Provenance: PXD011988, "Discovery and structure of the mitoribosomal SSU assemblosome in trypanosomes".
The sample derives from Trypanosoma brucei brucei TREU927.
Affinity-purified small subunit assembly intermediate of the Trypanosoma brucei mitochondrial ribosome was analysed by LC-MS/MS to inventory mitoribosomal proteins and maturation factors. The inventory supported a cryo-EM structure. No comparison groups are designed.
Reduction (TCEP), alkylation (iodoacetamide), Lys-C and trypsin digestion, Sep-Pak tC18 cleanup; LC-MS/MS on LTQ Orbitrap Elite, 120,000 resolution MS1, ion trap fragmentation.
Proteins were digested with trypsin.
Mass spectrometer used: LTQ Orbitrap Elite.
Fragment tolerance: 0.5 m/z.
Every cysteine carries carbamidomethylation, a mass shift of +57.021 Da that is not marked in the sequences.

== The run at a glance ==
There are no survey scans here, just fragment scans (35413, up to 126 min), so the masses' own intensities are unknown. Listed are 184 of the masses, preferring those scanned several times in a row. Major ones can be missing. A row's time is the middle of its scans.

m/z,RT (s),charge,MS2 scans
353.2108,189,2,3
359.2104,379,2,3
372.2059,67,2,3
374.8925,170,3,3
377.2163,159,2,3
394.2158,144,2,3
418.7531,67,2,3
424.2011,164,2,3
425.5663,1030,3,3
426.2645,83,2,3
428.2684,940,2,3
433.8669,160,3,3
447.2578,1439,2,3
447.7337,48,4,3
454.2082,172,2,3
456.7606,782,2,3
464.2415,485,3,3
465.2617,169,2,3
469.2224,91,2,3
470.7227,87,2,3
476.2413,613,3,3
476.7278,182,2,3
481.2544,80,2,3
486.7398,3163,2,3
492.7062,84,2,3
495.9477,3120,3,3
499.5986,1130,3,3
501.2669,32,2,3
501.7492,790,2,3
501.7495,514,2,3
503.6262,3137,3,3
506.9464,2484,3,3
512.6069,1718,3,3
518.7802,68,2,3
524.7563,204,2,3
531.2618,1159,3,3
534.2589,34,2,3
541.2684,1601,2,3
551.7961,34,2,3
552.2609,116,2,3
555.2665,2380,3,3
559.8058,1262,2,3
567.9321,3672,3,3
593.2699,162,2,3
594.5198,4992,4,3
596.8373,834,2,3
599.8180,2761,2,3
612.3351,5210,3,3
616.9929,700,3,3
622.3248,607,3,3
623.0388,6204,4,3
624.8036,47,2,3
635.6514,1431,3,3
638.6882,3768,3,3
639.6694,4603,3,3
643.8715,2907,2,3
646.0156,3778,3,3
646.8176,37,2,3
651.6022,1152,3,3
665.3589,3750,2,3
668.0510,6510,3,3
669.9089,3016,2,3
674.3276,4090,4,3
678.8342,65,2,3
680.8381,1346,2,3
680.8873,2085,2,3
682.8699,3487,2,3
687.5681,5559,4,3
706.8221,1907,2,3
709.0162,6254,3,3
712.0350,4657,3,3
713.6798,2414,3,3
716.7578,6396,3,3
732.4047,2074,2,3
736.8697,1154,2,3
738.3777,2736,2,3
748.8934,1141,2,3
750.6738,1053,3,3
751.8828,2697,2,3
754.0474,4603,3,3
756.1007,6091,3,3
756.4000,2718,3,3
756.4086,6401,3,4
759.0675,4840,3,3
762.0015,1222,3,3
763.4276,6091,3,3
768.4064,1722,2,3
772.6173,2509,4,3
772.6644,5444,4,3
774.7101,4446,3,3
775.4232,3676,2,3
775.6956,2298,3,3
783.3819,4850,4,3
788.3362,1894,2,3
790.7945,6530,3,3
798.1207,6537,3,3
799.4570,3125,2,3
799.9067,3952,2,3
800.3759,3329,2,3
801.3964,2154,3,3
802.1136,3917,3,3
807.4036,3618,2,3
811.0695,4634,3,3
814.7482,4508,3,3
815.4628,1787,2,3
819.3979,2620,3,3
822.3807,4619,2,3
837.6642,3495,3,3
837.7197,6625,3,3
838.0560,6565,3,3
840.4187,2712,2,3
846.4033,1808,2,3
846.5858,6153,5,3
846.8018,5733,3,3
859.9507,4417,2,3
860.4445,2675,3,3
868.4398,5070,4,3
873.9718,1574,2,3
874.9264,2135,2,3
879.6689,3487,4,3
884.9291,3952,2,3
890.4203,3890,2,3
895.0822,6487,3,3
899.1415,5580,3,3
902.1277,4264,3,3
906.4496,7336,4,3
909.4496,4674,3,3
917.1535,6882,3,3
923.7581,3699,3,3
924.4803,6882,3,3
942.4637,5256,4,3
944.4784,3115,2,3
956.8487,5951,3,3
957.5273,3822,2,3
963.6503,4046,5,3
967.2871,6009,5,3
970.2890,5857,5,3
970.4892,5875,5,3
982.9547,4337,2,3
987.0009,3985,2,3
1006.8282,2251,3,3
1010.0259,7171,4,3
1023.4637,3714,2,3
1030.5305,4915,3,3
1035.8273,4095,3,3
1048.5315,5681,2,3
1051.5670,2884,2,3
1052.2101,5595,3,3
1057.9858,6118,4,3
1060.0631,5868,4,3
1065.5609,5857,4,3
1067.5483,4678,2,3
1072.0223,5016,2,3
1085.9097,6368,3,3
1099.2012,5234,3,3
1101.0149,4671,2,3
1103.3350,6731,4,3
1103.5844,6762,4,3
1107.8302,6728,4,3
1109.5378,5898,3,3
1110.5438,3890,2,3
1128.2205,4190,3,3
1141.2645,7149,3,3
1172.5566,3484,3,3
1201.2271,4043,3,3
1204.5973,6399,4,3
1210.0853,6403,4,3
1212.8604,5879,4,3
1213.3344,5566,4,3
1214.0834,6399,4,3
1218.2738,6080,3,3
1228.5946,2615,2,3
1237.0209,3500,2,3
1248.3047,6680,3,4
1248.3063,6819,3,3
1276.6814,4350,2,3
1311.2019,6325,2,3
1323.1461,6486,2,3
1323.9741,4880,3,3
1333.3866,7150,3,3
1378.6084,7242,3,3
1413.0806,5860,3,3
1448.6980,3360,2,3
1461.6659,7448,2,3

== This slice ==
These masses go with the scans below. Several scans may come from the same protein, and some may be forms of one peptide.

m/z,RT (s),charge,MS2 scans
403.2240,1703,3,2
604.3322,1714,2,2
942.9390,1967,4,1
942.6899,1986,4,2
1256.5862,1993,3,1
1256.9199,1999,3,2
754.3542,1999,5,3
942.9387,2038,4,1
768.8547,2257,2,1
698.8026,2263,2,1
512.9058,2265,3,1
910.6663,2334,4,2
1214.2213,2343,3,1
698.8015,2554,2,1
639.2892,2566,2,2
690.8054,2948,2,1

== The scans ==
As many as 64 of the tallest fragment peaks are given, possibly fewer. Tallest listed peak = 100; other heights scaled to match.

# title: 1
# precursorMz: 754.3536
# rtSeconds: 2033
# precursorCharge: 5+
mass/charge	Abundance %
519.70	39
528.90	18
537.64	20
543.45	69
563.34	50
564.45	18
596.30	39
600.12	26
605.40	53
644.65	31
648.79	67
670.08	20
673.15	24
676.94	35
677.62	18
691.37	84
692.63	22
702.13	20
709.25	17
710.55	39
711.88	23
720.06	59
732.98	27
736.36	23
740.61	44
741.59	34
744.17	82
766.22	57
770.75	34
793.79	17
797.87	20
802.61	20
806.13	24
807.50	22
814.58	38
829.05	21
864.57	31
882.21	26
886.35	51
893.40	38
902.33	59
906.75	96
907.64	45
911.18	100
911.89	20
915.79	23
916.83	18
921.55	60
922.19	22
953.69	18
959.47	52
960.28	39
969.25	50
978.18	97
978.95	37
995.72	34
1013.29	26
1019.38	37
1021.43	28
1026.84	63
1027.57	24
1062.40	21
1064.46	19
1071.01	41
What each peak is: 563.34 (y5); 564.45 (y5 isotope); 691.37 (y6); 710.55 (b12++); 814.58 (b14++); 893.40 (y8); 978.18 (y18++); 1064.46 (y10); 1071.01 (y19++)
Peptide: KVDSFHANTQYQHAWPLLSHDDLGNSDQSNNTK (0.90)
From: Uncharacterized protein (Tb11.02.3180, Q385L8)

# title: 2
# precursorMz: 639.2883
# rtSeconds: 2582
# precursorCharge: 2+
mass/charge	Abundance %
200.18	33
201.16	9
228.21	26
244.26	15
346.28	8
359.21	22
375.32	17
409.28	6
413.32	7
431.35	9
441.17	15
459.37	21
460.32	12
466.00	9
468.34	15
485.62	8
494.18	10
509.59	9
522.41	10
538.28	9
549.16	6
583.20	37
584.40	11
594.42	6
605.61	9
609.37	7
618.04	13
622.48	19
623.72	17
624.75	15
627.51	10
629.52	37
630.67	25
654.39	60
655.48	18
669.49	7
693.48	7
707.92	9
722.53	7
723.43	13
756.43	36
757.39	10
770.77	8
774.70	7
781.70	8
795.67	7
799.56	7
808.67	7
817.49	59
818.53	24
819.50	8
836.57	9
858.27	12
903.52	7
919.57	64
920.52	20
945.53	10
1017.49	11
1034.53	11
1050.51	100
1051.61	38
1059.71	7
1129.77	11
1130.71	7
What each peak is: 200.18 (a2); 228.21 (b2); 244.26 (y2); 359.21 (b3); 375.32 (y3); 522.41 (b4); 538.28 (y4); 609.37 (b5); 669.49 (y5); 723.43 (b6-NH3); 756.43 (y6); 757.39 (y6 isotope); 903.52 (b7); 919.57 (y7); 920.52 (y7 isotope); 1017.49 (b8-NH3); 1034.53 (b8); 1050.51 (y8); 1051.61 (y8 isotope)
Peptide: NIMYSMYMPK (0.99)
From: Uncharacterized protein (Tb11.02.3180, Q385L8)

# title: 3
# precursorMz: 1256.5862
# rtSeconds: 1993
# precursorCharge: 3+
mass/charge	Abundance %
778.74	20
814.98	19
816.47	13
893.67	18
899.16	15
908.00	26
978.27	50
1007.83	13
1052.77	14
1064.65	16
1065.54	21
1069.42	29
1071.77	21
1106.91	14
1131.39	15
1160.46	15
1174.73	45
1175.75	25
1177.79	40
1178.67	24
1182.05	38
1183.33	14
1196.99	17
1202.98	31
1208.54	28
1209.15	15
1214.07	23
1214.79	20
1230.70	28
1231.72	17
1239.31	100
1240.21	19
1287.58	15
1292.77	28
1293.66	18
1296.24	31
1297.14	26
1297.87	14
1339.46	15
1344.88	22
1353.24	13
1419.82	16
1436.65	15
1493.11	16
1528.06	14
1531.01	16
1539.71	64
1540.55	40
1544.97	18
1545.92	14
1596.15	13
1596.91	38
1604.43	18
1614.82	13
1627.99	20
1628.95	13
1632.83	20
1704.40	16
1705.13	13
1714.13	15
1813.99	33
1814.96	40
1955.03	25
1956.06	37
Same neutral mass as scan 1, in a different charge state. Shared peaks include scan 1's y8, y10 and y18++.
What each peak is: 816.47 (y15++); 893.67 (y8); 978.27 (y18++); 1007.83 (y9); 1064.65 (y10); 1069.42 (b18++ or b28+++); 1106.91 (y20++); 1177.79 (y11); 1178.67 (y11 isotope); 1239.31 (y22++); 1292.77 (y12); 1293.66 (y12 isotope); 1296.24 (b22++); 1419.82 (b12); 1528.06 (y27++); 1544.97 (y14); 1545.92 (y14 isotope); 1614.82 (y15-NH3); 1627.99 (b14); 1628.95 (b14 isotope); 1813.99 (b15); 1814.96 (b15 isotope); 1955.03 (y18); 1956.06 (y18 isotope)
Peptide: KVDSFHANTQYQHAWPLLSHDDLGNSDQSNNTK (0.90)
From: Uncharacterized protein (Tb11.02.3180, Q385L8)

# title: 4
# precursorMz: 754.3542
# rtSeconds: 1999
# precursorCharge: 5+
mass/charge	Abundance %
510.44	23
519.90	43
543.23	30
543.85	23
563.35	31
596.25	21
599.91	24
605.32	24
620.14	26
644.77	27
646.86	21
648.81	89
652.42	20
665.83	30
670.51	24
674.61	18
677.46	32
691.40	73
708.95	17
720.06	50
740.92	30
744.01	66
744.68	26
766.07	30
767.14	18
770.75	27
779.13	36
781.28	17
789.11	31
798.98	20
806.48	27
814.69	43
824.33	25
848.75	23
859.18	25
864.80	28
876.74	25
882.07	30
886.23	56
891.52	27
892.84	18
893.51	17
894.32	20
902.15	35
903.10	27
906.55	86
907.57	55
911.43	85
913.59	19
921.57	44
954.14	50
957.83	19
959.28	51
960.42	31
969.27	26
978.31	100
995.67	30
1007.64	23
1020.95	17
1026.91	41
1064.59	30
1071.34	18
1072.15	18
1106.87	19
The same neutral mass as scan 3, at another charge and at about the same time. Recurring here: scan 3's y8, y9, y10, y18++ and y20++.
What each peak is: 563.35 (y5); 691.40 (y6); 779.13 (b13++); 806.48 (y7); 814.69 (b14++); 893.51 (y8); 959.28 (b25+++); 978.31 (y18++); 1007.64 (y9); 1064.59 (y10); 1071.34 (y19++); 1106.87 (y20++)
Peptide: KVDSFHANTQYQHAWPLLSHDDLGNSDQSNNTK (0.90)
From: Uncharacterized protein (Tb11.02.3180, Q385L8)

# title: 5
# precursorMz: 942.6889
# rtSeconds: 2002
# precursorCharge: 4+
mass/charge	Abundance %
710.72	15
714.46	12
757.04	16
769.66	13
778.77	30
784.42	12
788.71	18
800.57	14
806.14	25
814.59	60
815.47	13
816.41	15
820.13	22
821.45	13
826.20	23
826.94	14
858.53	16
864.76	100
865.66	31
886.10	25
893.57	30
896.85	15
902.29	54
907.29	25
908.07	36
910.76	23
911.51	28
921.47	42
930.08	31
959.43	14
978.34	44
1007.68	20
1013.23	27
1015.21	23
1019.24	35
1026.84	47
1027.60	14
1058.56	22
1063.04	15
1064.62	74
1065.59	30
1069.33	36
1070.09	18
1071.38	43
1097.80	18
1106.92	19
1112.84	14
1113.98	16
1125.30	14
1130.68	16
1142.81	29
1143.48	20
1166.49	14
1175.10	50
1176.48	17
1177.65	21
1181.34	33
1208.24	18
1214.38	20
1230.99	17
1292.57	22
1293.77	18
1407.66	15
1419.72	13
The same neutral mass as scan 1, in a different charge state. Shared peaks include scan 1's b12++, b14++, y8, y10, y18++ and y19++.
What each peak is: 710.72 (b12++); 714.46 (b6); 814.59 (b14++); 864.76 (b22+++); 893.57 (y8); 902.29 (b23+++); 921.47 (b24+++); 978.34 (y18++); 1007.68 (y9); 1019.24 (y27+++); 1026.84 (b27+++); 1064.62 (y10); 1065.59 (y10 isotope); 1069.33 (b18++); 1071.38 (y19++); 1106.92 (y20++); 1112.84 (b19++); 1175.10 (y21++); 1177.65 (y11); 1181.34 (b20++); 1292.57 (y12); 1293.77 (y12 isotope); 1407.66 (y13); 1419.72 (b12)
Peptide: KVDSFHANTQYQHAWPLLSHDDLGNSDQSNNTK (0.99)
From: Uncharacterized protein (Tb11.02.3180, Q385L8)

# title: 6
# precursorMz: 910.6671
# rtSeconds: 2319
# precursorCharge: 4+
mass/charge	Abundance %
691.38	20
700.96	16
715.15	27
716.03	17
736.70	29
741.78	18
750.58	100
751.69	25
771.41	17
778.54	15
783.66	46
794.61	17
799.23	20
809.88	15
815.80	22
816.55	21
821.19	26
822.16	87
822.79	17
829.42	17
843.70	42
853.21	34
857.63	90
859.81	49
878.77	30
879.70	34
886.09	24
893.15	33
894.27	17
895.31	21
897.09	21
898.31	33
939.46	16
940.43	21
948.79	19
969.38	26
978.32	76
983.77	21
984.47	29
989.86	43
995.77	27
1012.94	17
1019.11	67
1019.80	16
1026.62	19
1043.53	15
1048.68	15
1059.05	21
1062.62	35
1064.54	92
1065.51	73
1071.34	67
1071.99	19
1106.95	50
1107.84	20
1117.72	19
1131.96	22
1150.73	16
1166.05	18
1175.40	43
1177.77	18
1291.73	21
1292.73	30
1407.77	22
Compared with scan 5, this peptide measures about 128.09 Da lighter. Shared peaks include that scan's y11, y12, y13, y18++, y19++, y20++, y21++ and y27+++. Shifted by that mass, divided by the ion's charge: that scan's b12 to 1291.73 (b11 here), b14++ to 750.58 (b13++ here), b19++ to 1048.68 (b18++ here), b22+++ to 822.16 (b21+++ here), b23+++ to 859.81 (b22+++ here).
What each peak is: 691.38 (y6); 715.15 (b12++); 750.58 (b13++); 771.41 (b7); 783.66 (b20+++ or y21+++); 822.16 (b21+++); 843.70 (b14++); 859.81 (b22+++); 948.79 (b16++); 978.32 (y18++); 1019.11 (y27+++); 1048.68 (b18++); 1064.54 (y10); 1065.51 (y10 isotope); 1071.34 (y19++); 1106.95 (y20++); 1175.40 (y21++); 1177.77 (y11); 1291.73 (b11); 1292.73 (y12); 1407.77 (y13)
Peptide: VDSFHANTQYQHAWPLLSHDDLGNSDQSNNTK (0.99)
From: Uncharacterized protein (Tb11.02.3180, Q385L8)

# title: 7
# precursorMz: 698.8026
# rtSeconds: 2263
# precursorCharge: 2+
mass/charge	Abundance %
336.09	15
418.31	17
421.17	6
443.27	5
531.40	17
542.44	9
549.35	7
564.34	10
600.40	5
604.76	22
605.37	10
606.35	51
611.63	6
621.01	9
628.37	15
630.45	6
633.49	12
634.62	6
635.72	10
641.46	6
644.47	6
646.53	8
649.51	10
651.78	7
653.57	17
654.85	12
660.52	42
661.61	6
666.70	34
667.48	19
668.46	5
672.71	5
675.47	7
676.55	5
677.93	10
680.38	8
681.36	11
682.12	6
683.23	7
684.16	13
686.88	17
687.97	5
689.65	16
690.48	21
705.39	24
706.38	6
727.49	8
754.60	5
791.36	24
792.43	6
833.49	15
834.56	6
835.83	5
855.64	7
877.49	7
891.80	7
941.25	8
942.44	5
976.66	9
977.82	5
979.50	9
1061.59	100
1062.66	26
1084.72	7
What each peak is: 336.09 (b3); 418.31 (y3); 531.40 (y9++ or y4-H2O); 549.35 (y4); 564.34 (b5); 604.76 (y10++); 606.35 (y5); 633.49 (y11++); 705.39 (y6); 706.38 (y6 isotope); 791.36 (b7); 792.43 (b7 isotope); 833.49 (y7); 834.56 (y7 isotope); 979.50 (b9); 1061.59 (y9); 1062.66 (y9 isotope)
Peptide: MGM[Oxidation]PMQVGMGWR (0.95)
From: Uncharacterized protein (Tb11.02.3180, Q385L8)

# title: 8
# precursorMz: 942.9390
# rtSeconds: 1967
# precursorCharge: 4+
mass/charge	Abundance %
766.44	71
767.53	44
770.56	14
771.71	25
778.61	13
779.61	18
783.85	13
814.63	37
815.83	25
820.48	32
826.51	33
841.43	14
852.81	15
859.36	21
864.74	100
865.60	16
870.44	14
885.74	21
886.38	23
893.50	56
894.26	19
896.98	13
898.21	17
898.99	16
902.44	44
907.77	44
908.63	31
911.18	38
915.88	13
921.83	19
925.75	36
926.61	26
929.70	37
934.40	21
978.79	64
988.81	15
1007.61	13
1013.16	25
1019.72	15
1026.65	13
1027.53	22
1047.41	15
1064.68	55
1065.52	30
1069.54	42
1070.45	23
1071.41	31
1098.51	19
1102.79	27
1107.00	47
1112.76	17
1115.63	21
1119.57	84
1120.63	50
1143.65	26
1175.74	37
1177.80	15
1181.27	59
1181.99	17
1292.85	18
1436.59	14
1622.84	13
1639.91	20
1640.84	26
What each peak is: 814.63 (b14++); 893.50 (y8); 902.44 (b23+++); 907.77 (b15++); 929.70 (y17++); 978.79 (y18++); 988.81 (b26+++); 1047.41 (y10-H2O); 1071.41 (y19++); 1107.00 (y20++); 1112.76 (b19++); 1175.74 (y21++); 1181.27 (b20++)
Peptide: KVDSFHANTQYQHAWPLLSHDDLGN[Deamidated]SDQSNNTK (0.30); else KVDSFHANTQYQHAWPLLSHDDLGNSDQSN[Deamidated]NTK (0.10); else KVDSFHANTQYQHAWPLLSHDDLGNSDQSNN[Deamidated]TK (0.10); else KVDSFHAN[Deamidated]TQYQHAWPLLSHDDLGNSDQSNNTK (0.05)
From: Uncharacterized protein (Tb11.02.3180, Q385L8), if the peptide is right

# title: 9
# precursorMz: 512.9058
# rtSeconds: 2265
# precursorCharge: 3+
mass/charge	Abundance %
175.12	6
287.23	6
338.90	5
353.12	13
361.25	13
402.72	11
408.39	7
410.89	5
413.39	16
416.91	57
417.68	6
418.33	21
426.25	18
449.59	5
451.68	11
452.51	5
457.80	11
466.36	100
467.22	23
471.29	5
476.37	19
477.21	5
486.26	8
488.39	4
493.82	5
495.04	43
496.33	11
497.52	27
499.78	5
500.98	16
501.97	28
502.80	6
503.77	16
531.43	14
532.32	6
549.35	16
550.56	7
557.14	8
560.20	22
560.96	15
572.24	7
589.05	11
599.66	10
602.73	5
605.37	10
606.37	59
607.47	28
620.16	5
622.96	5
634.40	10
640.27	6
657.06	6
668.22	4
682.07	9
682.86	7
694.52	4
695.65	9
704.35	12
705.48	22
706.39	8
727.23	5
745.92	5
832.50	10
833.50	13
Relative to scan 7, this peptide measures about 140.10 Da heavier. The peaks in common include scan 7's y3, y4, y5, y6 and y7. Moved by the same mass: scan 7's b3 to 476.37 (b4 here), b5 to 704.35 (b6 here).
What each peak is: 175.12 (y1); 287.23 (b5++); 353.12 (y6++ or b6++); 361.25 (y2); 416.91 (b7++); 418.33 (y3); 466.36 (b8++); 476.37 (b4); 477.21 (b4 isotope); 495.04 (b9++); 531.43 (y9++); 549.35 (y4); 560.20 (b10++); 589.05 (b11++); 606.37 (y5); 607.47 (y5 isotope); 682.07 (b12++); 704.35 (b6); 705.48 (y6); 706.39 (y6 isotope); 832.50 (b7); 833.50 (y7)
Peptide: RMGMPMQVGMGWR (0.99)
From: Uncharacterized protein (Tb11.02.3180, Q385L8)

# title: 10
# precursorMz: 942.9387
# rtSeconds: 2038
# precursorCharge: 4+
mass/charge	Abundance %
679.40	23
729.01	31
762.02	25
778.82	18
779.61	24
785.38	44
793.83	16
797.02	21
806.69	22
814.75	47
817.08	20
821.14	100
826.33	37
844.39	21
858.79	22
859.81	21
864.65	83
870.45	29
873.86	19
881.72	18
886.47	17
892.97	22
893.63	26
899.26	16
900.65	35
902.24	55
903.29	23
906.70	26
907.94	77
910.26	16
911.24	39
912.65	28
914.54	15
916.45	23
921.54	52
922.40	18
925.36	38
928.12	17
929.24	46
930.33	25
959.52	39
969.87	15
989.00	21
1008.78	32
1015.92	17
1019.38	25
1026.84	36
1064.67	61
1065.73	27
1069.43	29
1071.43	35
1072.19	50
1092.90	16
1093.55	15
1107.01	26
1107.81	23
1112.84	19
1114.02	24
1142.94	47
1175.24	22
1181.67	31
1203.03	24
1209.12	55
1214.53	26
What each peak is: 779.61 (b13++); 785.38 (b7); 806.69 (y7); 893.63 (y8); 900.65 (b8); 1064.67 (y10); 1065.73 (y10 isotope); 1071.43 (y19++); 1107.01 (y20++); 1175.24 (y21++); 1181.67 (b20++ or y31+++)
Peptide: KVDSFHAN[Deamidated]TQYQHAWPLLSHDDLGNSDQSNNTK (0.35); else KVDSFHANTQ[Deamidated]YQHAWPLLSHDDLGNSDQSNNTK (0.10); else KVDSFHANTQYQ[Deamidated]HAWPLLSHDDLGNSDQSNNTK (0.10); else KVDSFHANTQYQHAWPLLSHDDLGN[Deamidated]SDQSNNTK (0.05)
From: Uncharacterized protein (Tb11.02.3180, Q385L8), if the peptide is right

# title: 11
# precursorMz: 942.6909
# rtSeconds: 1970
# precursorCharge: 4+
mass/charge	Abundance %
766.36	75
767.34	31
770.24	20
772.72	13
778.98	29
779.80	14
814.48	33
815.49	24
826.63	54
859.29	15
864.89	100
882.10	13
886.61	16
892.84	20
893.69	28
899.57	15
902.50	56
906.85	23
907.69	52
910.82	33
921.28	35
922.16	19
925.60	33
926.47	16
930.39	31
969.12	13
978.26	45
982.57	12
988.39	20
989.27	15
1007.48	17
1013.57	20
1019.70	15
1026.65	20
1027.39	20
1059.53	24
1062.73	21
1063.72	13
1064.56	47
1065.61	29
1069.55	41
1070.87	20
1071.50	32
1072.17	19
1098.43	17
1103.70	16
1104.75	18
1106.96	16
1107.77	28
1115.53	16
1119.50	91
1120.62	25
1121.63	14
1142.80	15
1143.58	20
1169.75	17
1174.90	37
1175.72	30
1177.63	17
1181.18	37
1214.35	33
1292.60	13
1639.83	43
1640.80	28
The same neutral mass as scan 4, at another charge and at about the same time. Recurring here: that scan's b13++, b14++, y9, y10, y18++, y19++ and y20++.
What each peak is: 778.98 (b13++); 814.48 (b14++); 826.63 (y22+++); 899.57 (b8); 902.50 (b23+++); 907.69 (b15++); 921.28 (b24+++); 978.26 (y18++); 988.39 (b26+++); 1007.48 (y9); 1026.65 (b27+++); 1064.56 (y10); 1065.61 (y10 isotope); 1070.87 (y19++); 1103.70 (b19-H2O++); 1106.96 (y20++); 1142.80 (y30+++); 1177.63 (y11); 1181.18 (b20++ or y31+++); 1292.60 (y12)
Peptide: KVDSFHANTQYQHAWPLLSHDDLGNSDQSNNTK (0.99)
From: Uncharacterized protein (Tb11.02.3180, Q385L8)

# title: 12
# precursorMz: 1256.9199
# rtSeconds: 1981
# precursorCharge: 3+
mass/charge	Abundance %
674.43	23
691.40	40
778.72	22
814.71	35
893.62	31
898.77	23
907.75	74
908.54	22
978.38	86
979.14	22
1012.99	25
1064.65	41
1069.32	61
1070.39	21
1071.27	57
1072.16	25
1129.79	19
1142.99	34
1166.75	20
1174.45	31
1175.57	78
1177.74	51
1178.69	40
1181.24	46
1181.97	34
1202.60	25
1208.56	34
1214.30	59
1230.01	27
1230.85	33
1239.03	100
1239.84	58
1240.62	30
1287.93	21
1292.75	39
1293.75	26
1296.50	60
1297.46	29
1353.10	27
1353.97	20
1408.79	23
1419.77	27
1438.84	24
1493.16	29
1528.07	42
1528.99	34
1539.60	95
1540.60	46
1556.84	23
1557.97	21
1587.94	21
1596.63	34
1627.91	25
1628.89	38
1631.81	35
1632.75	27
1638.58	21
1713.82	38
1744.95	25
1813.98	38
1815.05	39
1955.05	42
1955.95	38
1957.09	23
What each peak is: -
Peptide: unknown

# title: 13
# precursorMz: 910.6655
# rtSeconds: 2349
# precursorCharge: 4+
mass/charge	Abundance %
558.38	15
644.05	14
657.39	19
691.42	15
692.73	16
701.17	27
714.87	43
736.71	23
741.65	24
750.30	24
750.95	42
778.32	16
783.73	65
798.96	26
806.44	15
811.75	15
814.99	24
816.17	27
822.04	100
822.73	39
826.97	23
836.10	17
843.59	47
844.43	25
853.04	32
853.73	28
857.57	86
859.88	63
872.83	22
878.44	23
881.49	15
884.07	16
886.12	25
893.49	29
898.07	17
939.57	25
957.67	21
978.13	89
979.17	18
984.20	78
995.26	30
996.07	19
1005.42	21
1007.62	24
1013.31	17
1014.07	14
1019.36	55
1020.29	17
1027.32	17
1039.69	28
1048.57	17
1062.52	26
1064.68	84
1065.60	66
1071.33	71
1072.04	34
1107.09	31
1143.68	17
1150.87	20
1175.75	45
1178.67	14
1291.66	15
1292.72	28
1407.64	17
Same precursor as scan 6. The peaks in common include scan 6's b21+++, b22+++, y6, y10, y12, y13, y18++ and y19++.
What each peak is: 657.39 (b6); 691.42 (y6); 783.73 (b20+++ or y21+++); 806.44 (y7); 822.04 (b21+++); 843.59 (b14++); 859.88 (b22+++); 893.49 (y8); 978.13 (y18++); 984.20 (b26+++); 995.26 (y26+++); 1005.42 (b17++); 1007.62 (y9); 1039.69 (b18-H2O++); 1048.57 (b18++); 1064.68 (y10); 1065.60 (y10 isotope); 1071.33 (y19++); 1291.66 (b11); 1292.72 (y12); 1407.64 (y13)
Peptide: VDSFHANTQYQHAWPLLSHDDLGNSDQSNNTK (0.99)
From: Uncharacterized protein (Tb11.02.3180, Q385L8)

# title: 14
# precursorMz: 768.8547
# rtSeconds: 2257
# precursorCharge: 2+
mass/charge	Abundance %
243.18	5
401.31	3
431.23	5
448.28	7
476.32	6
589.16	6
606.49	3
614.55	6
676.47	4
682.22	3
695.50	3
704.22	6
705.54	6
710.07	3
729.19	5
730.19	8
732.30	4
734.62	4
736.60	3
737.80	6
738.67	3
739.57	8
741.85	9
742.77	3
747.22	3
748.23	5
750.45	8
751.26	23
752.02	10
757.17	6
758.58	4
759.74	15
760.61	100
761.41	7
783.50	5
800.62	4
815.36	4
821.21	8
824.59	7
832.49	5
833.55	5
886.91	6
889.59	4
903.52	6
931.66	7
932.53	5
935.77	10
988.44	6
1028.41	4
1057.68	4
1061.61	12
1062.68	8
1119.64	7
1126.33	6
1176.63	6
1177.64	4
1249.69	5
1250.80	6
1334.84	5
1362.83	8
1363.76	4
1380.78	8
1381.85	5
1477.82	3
Same neutral mass as scan 9, at another charge and at about the same time. Shared peaks include scan 9's b4, b7, y5 and y6.
What each peak is: 401.31 (y3-NH3); 448.28 (a4); 476.32 (b4); 606.49 (y5); 676.47 (a6); 705.54 (y6); 759.74 (precursor-H2O++); 832.49 (b7); 931.66 (b8); 932.53 (b8 isotope); 1061.61 (y9); 1062.68 (y9 isotope); 1119.64 (b10); 1176.63 (b11); 1177.64 (b11 isotope); 1249.69 (y11); 1362.83 (b12); 1380.78 (y12); 1381.85 (y12 isotope)
Peptide: RMGMPMQVGMGWR (0.99)
From: Uncharacterized protein (Tb11.02.3180, Q385L8)

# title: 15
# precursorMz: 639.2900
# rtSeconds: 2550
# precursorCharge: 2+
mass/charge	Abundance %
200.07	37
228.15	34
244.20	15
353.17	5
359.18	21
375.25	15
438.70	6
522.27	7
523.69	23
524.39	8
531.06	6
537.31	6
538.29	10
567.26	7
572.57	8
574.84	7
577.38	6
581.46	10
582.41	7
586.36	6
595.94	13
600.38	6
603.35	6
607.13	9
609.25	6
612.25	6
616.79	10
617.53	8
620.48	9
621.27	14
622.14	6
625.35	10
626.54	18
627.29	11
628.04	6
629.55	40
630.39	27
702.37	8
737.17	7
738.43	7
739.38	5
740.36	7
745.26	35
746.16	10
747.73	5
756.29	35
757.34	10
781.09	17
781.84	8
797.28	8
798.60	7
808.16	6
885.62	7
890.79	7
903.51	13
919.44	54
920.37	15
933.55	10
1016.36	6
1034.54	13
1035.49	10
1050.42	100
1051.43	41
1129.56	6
The same precursor as scan 2. Shared peaks include scan 2's b7, b8, y2, y3, y4, y6, y7 and y8.
What each peak is: 200.07 (a2); 228.15 (b2); 244.20 (y2); 359.18 (b3); 375.25 (y3); 522.27 (b4); 538.29 (y4); 609.25 (b5); 738.43 (y6-H2O); 740.36 (b6); 756.29 (y6); 757.34 (y6 isotope); 903.51 (b7); 919.44 (y7); 920.37 (y7 isotope); 1016.36 (b8-H2O); 1034.54 (b8); 1035.49 (b8 isotope); 1050.42 (y8); 1051.43 (y8 isotope)
Peptide: NIMYSMYMPK (0.99)
From: Uncharacterized protein (Tb11.02.3180, Q385L8)

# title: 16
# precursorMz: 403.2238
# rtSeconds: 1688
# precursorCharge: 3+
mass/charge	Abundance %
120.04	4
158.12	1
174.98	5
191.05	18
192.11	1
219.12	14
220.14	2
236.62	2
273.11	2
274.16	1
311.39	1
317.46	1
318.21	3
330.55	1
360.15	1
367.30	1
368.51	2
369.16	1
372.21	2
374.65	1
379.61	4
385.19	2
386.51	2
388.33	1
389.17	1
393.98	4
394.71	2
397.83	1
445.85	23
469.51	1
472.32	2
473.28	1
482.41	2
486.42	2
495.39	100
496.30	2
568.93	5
What each peak is: 120.04 (imm(F)); 174.98 (y1); 191.05 (a2); 219.12 (b2); 318.21 (b3); 379.61 (y9+++); 445.85 (y7++); 472.32 (y4); 495.39 (y8++); 568.93 (y9++)
Peptide: AFVFRDPSLR (0.99)
From: Uncharacterized protein (Tb11.02.3180, Q385L8)

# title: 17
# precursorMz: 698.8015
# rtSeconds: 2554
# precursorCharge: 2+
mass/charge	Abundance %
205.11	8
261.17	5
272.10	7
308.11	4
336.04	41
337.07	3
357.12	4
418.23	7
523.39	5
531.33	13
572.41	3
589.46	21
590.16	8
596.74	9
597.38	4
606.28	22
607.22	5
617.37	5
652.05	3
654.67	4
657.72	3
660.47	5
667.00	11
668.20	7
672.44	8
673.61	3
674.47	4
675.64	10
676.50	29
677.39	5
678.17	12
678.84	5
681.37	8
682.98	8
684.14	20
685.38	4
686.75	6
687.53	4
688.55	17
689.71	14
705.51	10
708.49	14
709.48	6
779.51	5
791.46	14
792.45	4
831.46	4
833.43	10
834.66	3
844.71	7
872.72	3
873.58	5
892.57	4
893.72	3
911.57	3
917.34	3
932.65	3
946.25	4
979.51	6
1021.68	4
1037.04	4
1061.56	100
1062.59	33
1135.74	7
Same precursor as scan 7, but 5 min later. A modification may sit on another residue here, which would move the fragments between the two sites. Shared peaks include that scan's b3, b7, b9, y3, y5, y6, y7 and y9.
What each peak is: 205.11 (b2); 308.11 (a3); 336.04 (b3); 418.23 (y3); 531.33 (y9++ or y4-H2O); 596.74 (y10++); 606.28 (y5); 607.22 (y5 isotope); 705.51 (y6); 791.46 (b7); 792.45 (b7 isotope); 833.43 (y7); 979.51 (b9); 1061.56 (y9); 1062.59 (y9 isotope)
Peptide: M[Oxidation]GMPMQVGMGWR (0.98)
From: Uncharacterized protein (Tb11.02.3180, Q385L8)

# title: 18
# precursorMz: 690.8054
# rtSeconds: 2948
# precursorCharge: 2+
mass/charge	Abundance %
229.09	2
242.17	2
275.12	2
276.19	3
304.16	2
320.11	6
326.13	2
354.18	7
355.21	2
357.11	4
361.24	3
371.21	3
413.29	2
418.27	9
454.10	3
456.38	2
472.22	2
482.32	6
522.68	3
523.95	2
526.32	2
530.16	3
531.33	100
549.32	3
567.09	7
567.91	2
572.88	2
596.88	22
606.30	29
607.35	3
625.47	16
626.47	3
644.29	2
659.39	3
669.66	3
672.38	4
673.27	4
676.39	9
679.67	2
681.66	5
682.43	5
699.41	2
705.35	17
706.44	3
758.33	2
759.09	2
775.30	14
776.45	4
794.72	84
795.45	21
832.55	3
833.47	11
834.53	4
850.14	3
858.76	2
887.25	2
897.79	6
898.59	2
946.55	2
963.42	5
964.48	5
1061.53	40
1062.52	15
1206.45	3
Against scan 17, this peptide measures about 15.99 Da lighter. Recurring here: that scan's y3, y5, y6, y7, y9 and y10++. Shifted by that mass: that scan's b3 to 320.11, b7 to 775.30, b9 to 963.42.
What each peak is: 320.11 (b3); 361.24 (y2); 418.27 (y3); 530.16 (b5-H2O); 531.33 (y9++ or y4-H2O); 549.32 (y4); 596.88 (y10++); 606.30 (y5); 607.35 (y5 isotope); 625.47 (y11++); 659.39 (b6-NH3); 676.39 (b6); 705.35 (y6); 706.44 (y6 isotope); 758.33 (b7-NH3); 775.30 (b7); 776.45 (b7 isotope); 833.47 (y7); 834.53 (y7 isotope); 963.42 (b9); 1061.53 (y9); 1062.52 (y9 isotope); 1206.45 (b11)
Peptide: MGMPMQVGMGWR (0.99)
From: Uncharacterized protein (Tb11.02.3180, Q385L8)

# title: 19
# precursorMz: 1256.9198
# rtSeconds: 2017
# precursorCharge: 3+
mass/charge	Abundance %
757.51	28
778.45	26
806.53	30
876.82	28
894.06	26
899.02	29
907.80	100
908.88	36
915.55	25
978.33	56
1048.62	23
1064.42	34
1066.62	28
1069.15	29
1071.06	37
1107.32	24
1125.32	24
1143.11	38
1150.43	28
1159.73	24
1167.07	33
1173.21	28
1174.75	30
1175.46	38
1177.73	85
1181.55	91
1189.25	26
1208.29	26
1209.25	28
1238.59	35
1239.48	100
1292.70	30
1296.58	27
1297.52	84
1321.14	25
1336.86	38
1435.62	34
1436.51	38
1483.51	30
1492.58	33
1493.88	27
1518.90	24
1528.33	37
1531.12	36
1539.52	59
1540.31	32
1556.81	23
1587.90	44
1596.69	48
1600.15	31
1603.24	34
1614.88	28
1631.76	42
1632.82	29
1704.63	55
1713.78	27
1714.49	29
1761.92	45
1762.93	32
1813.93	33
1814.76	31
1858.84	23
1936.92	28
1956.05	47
What each peak is: 757.51 (a7); 806.53 (y7); 978.33 (y18++); 1064.42 (y10); 1071.06 (y19++); 1143.11 (y30+++); 1159.73 (y11-H2O); 1175.46 (y21++); 1177.73 (y11); 1181.55 (b20++ or y31+++); 1208.29 (b32+++ or y32-H2O+++); 1239.48 (b21++ or y22++); 1292.70 (y12); 1296.58 (b22++); 1321.14 (y23++); 1435.62 (y25++); 1492.58 (y26++); 1528.33 (y27++); 1596.69 (y28++); 1631.76 (y15); 1632.82 (y15 isotope); 1704.63 (b30++); 1713.78 (y30++); 1936.92 (y18-H2O)
Peptide: KVDSFHANTQYQ[Deamidated]HAWPLLSHDDLGNSDQSNNTK (0.25); else KVDSFHANTQYQHAWPLLSHDDLGNSDQSN[Deamidated]NTK (0.05)
From: Uncharacterized protein (Tb11.02.3180, Q385L8), if the peptide is right

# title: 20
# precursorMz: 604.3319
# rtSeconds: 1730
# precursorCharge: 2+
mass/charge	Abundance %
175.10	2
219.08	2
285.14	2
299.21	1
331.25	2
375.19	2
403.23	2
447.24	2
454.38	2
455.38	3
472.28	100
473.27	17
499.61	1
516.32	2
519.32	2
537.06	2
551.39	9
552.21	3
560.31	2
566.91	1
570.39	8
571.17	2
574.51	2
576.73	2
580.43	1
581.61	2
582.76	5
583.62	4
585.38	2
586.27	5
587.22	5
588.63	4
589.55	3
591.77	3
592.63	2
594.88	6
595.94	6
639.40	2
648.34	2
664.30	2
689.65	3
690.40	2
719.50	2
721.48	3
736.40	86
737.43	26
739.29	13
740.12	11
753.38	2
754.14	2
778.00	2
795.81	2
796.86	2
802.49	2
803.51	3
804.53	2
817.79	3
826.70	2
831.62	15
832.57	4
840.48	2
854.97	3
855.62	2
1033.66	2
What each peak is: 175.10 (y1); 375.19 (y3); 455.38 (y4-NH3); 472.28 (y4); 473.27 (y4 isotope); 570.39 (y5-NH3); 587.22 (y5); 736.40 (b6); 737.43 (b6 isotope)
Peptide: AFVFRDPSLR (0.99)
From: Uncharacterized protein (Tb11.02.3180, Q385L8)

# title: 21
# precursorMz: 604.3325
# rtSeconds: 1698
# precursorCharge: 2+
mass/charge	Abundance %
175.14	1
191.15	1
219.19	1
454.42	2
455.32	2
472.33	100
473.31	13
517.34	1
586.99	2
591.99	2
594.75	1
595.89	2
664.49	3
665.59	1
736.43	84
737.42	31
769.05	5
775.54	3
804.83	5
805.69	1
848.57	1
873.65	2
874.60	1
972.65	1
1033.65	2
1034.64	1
Same neutral mass as scan 16, at another charge and at about the same time. Shared peaks include scan 16's b2, y1 and y4.
What each peak is: 175.14 (y1); 191.15 (a2); 219.19 (b2); 455.32 (y4-NH3); 472.33 (y4); 473.31 (y4 isotope); 736.43 (b6); 737.42 (b6 isotope)
Peptide: AFVFRDPSLR (0.90)
From: Uncharacterized protein (Tb11.02.3180, Q385L8)

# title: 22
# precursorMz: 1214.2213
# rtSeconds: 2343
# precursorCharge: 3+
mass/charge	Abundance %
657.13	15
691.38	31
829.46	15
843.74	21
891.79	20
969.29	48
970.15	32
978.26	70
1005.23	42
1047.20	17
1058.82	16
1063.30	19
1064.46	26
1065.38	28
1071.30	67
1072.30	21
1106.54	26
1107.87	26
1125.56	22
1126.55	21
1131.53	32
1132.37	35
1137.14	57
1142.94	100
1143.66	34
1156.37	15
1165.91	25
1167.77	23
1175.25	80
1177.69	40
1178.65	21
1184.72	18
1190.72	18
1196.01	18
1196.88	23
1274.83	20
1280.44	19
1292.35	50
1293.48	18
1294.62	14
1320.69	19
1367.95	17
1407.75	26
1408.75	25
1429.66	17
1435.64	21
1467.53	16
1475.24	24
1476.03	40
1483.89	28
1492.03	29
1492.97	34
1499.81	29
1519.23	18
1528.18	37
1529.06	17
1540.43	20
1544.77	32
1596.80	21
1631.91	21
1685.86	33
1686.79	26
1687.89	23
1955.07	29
What each peak is: 691.38 (y6); 843.74 (b14++); 978.26 (y18++); 1005.23 (b17++); 1064.46 (y10); 1071.30 (y19++); 1106.54 (y20++); 1142.94 (y30+++); 1175.25 (y21++); 1177.69 (y11); 1178.65 (y11 isotope); 1320.69 (y23++); 1407.75 (y13); 1408.75 (y13 isotope); 1435.64 (y25++); 1475.24 (b26++); 1499.81 (b13); 1528.18 (y27++); 1544.77 (y14); 1631.91 (y15); 1685.86 (b14); 1686.79 (b14 isotope); 1955.07 (y18)
Peptide: VDSFHANTQYQHAWPLLSHDDLGNSDQSNNTK selected as M+1 (0.60); else VDSFHANTQ[Deamidated]YQHAWPLLSHDDLGNSDQSNNTK (0.10); else VDSFHAN[Deamidated]TQYQHAWPLLSHDDLGNSDQSNNTK (0.10); else VDSFHANTQYQ[Deamidated]HAWPLLSHDDLGNSDQSNNTK (0.05)
From: Uncharacterized protein (Tb11.02.3180, Q385L8)

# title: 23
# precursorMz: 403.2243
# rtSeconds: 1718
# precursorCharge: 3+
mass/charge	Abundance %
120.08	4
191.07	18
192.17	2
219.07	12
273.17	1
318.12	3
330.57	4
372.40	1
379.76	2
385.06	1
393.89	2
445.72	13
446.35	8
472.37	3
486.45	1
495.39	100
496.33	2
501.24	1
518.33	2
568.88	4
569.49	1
The same precursor as scan 16. The peaks in common include that scan's b2, b3, y4, y7++, y8++, y9++ and y9+++.
What each peak is: 120.08 (imm(F)); 191.07 (a2); 219.07 (b2); 318.12 (b3); 330.57 (y8+++); 379.76 (y9+++); 445.72 (y7++); 472.37 (y4); 495.39 (y8++); 568.88 (y9++)
Peptide: AFVFRDPSLR (0.99)
From: Uncharacterized protein (Tb11.02.3180, Q385L8)

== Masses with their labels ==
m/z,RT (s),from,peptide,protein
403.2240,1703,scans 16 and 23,AFVFRDPSLR,Uncharacterized protein (Q385L8)
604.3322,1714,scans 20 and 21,AFVFRDPSLR,Uncharacterized protein (Q385L8)
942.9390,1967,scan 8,KVDSFHANTQYQHAWPLLSHDDLGN[Deamidated]SDQSNNTK (only a guess),"Uncharacterized protein (Q385L8), if the peptide is right"
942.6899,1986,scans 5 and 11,KVDSFHANTQYQHAWPLLSHDDLGNSDQSNNTK,Uncharacterized protein (Q385L8)
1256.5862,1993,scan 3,KVDSFHANTQYQHAWPLLSHDDLGNSDQSNNTK,Uncharacterized protein (Q385L8)
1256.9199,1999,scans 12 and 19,KVDSFHANTQYQ[Deamidated]HAWPLLSHDDLGNSDQSNNTK (only a guess),"Uncharacterized protein (Q385L8), if the peptide is right"
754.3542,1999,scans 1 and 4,KVDSFHANTQYQHAWPLLSHDDLGNSDQSNNTK,Uncharacterized protein (Q385L8)
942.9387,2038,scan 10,KVDSFHAN[Deamidated]TQYQHAWPLLSHDDLGNSDQSNNTK (only a guess),"Uncharacterized protein (Q385L8), if the peptide is right"
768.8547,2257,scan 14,RMGMPMQVGMGWR,Uncharacterized protein (Q385L8)
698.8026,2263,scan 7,MGM[Oxidation]PMQVGMGWR,Uncharacterized protein (Q385L8)
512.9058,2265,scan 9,RMGMPMQVGMGWR,Uncharacterized protein (Q385L8)
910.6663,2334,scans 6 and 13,VDSFHANTQYQHAWPLLSHDDLGNSDQSNNTK,Uncharacterized protein (Q385L8)
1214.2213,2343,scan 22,VDSFHANTQYQHAWPLLSHDDLGNSDQSNNTK selected as M+1 (modification uncertain),Uncharacterized protein (Q385L8)
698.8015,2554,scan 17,M[Oxidation]GMPMQVGMGWR,Uncharacterized protein (Q385L8)
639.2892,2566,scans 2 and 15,NIMYSMYMPK,Uncharacterized protein (Q385L8)
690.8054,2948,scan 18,MGMPMQVGMGWR,Uncharacterized protein (Q385L8)

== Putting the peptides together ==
- Scans 1, 2, 3, 4, 5, 6, 7, 9, 11, 13, 14, 15, 16, 17, 18, 20, 21, 22 and 23: 6 peptides of Uncharacterized protein (Tb11.02.3180, Q385L8). These scans cover residues 17-26 and 39-94 of its 812 residues. Scans 8, 10 and 19 may belong here too.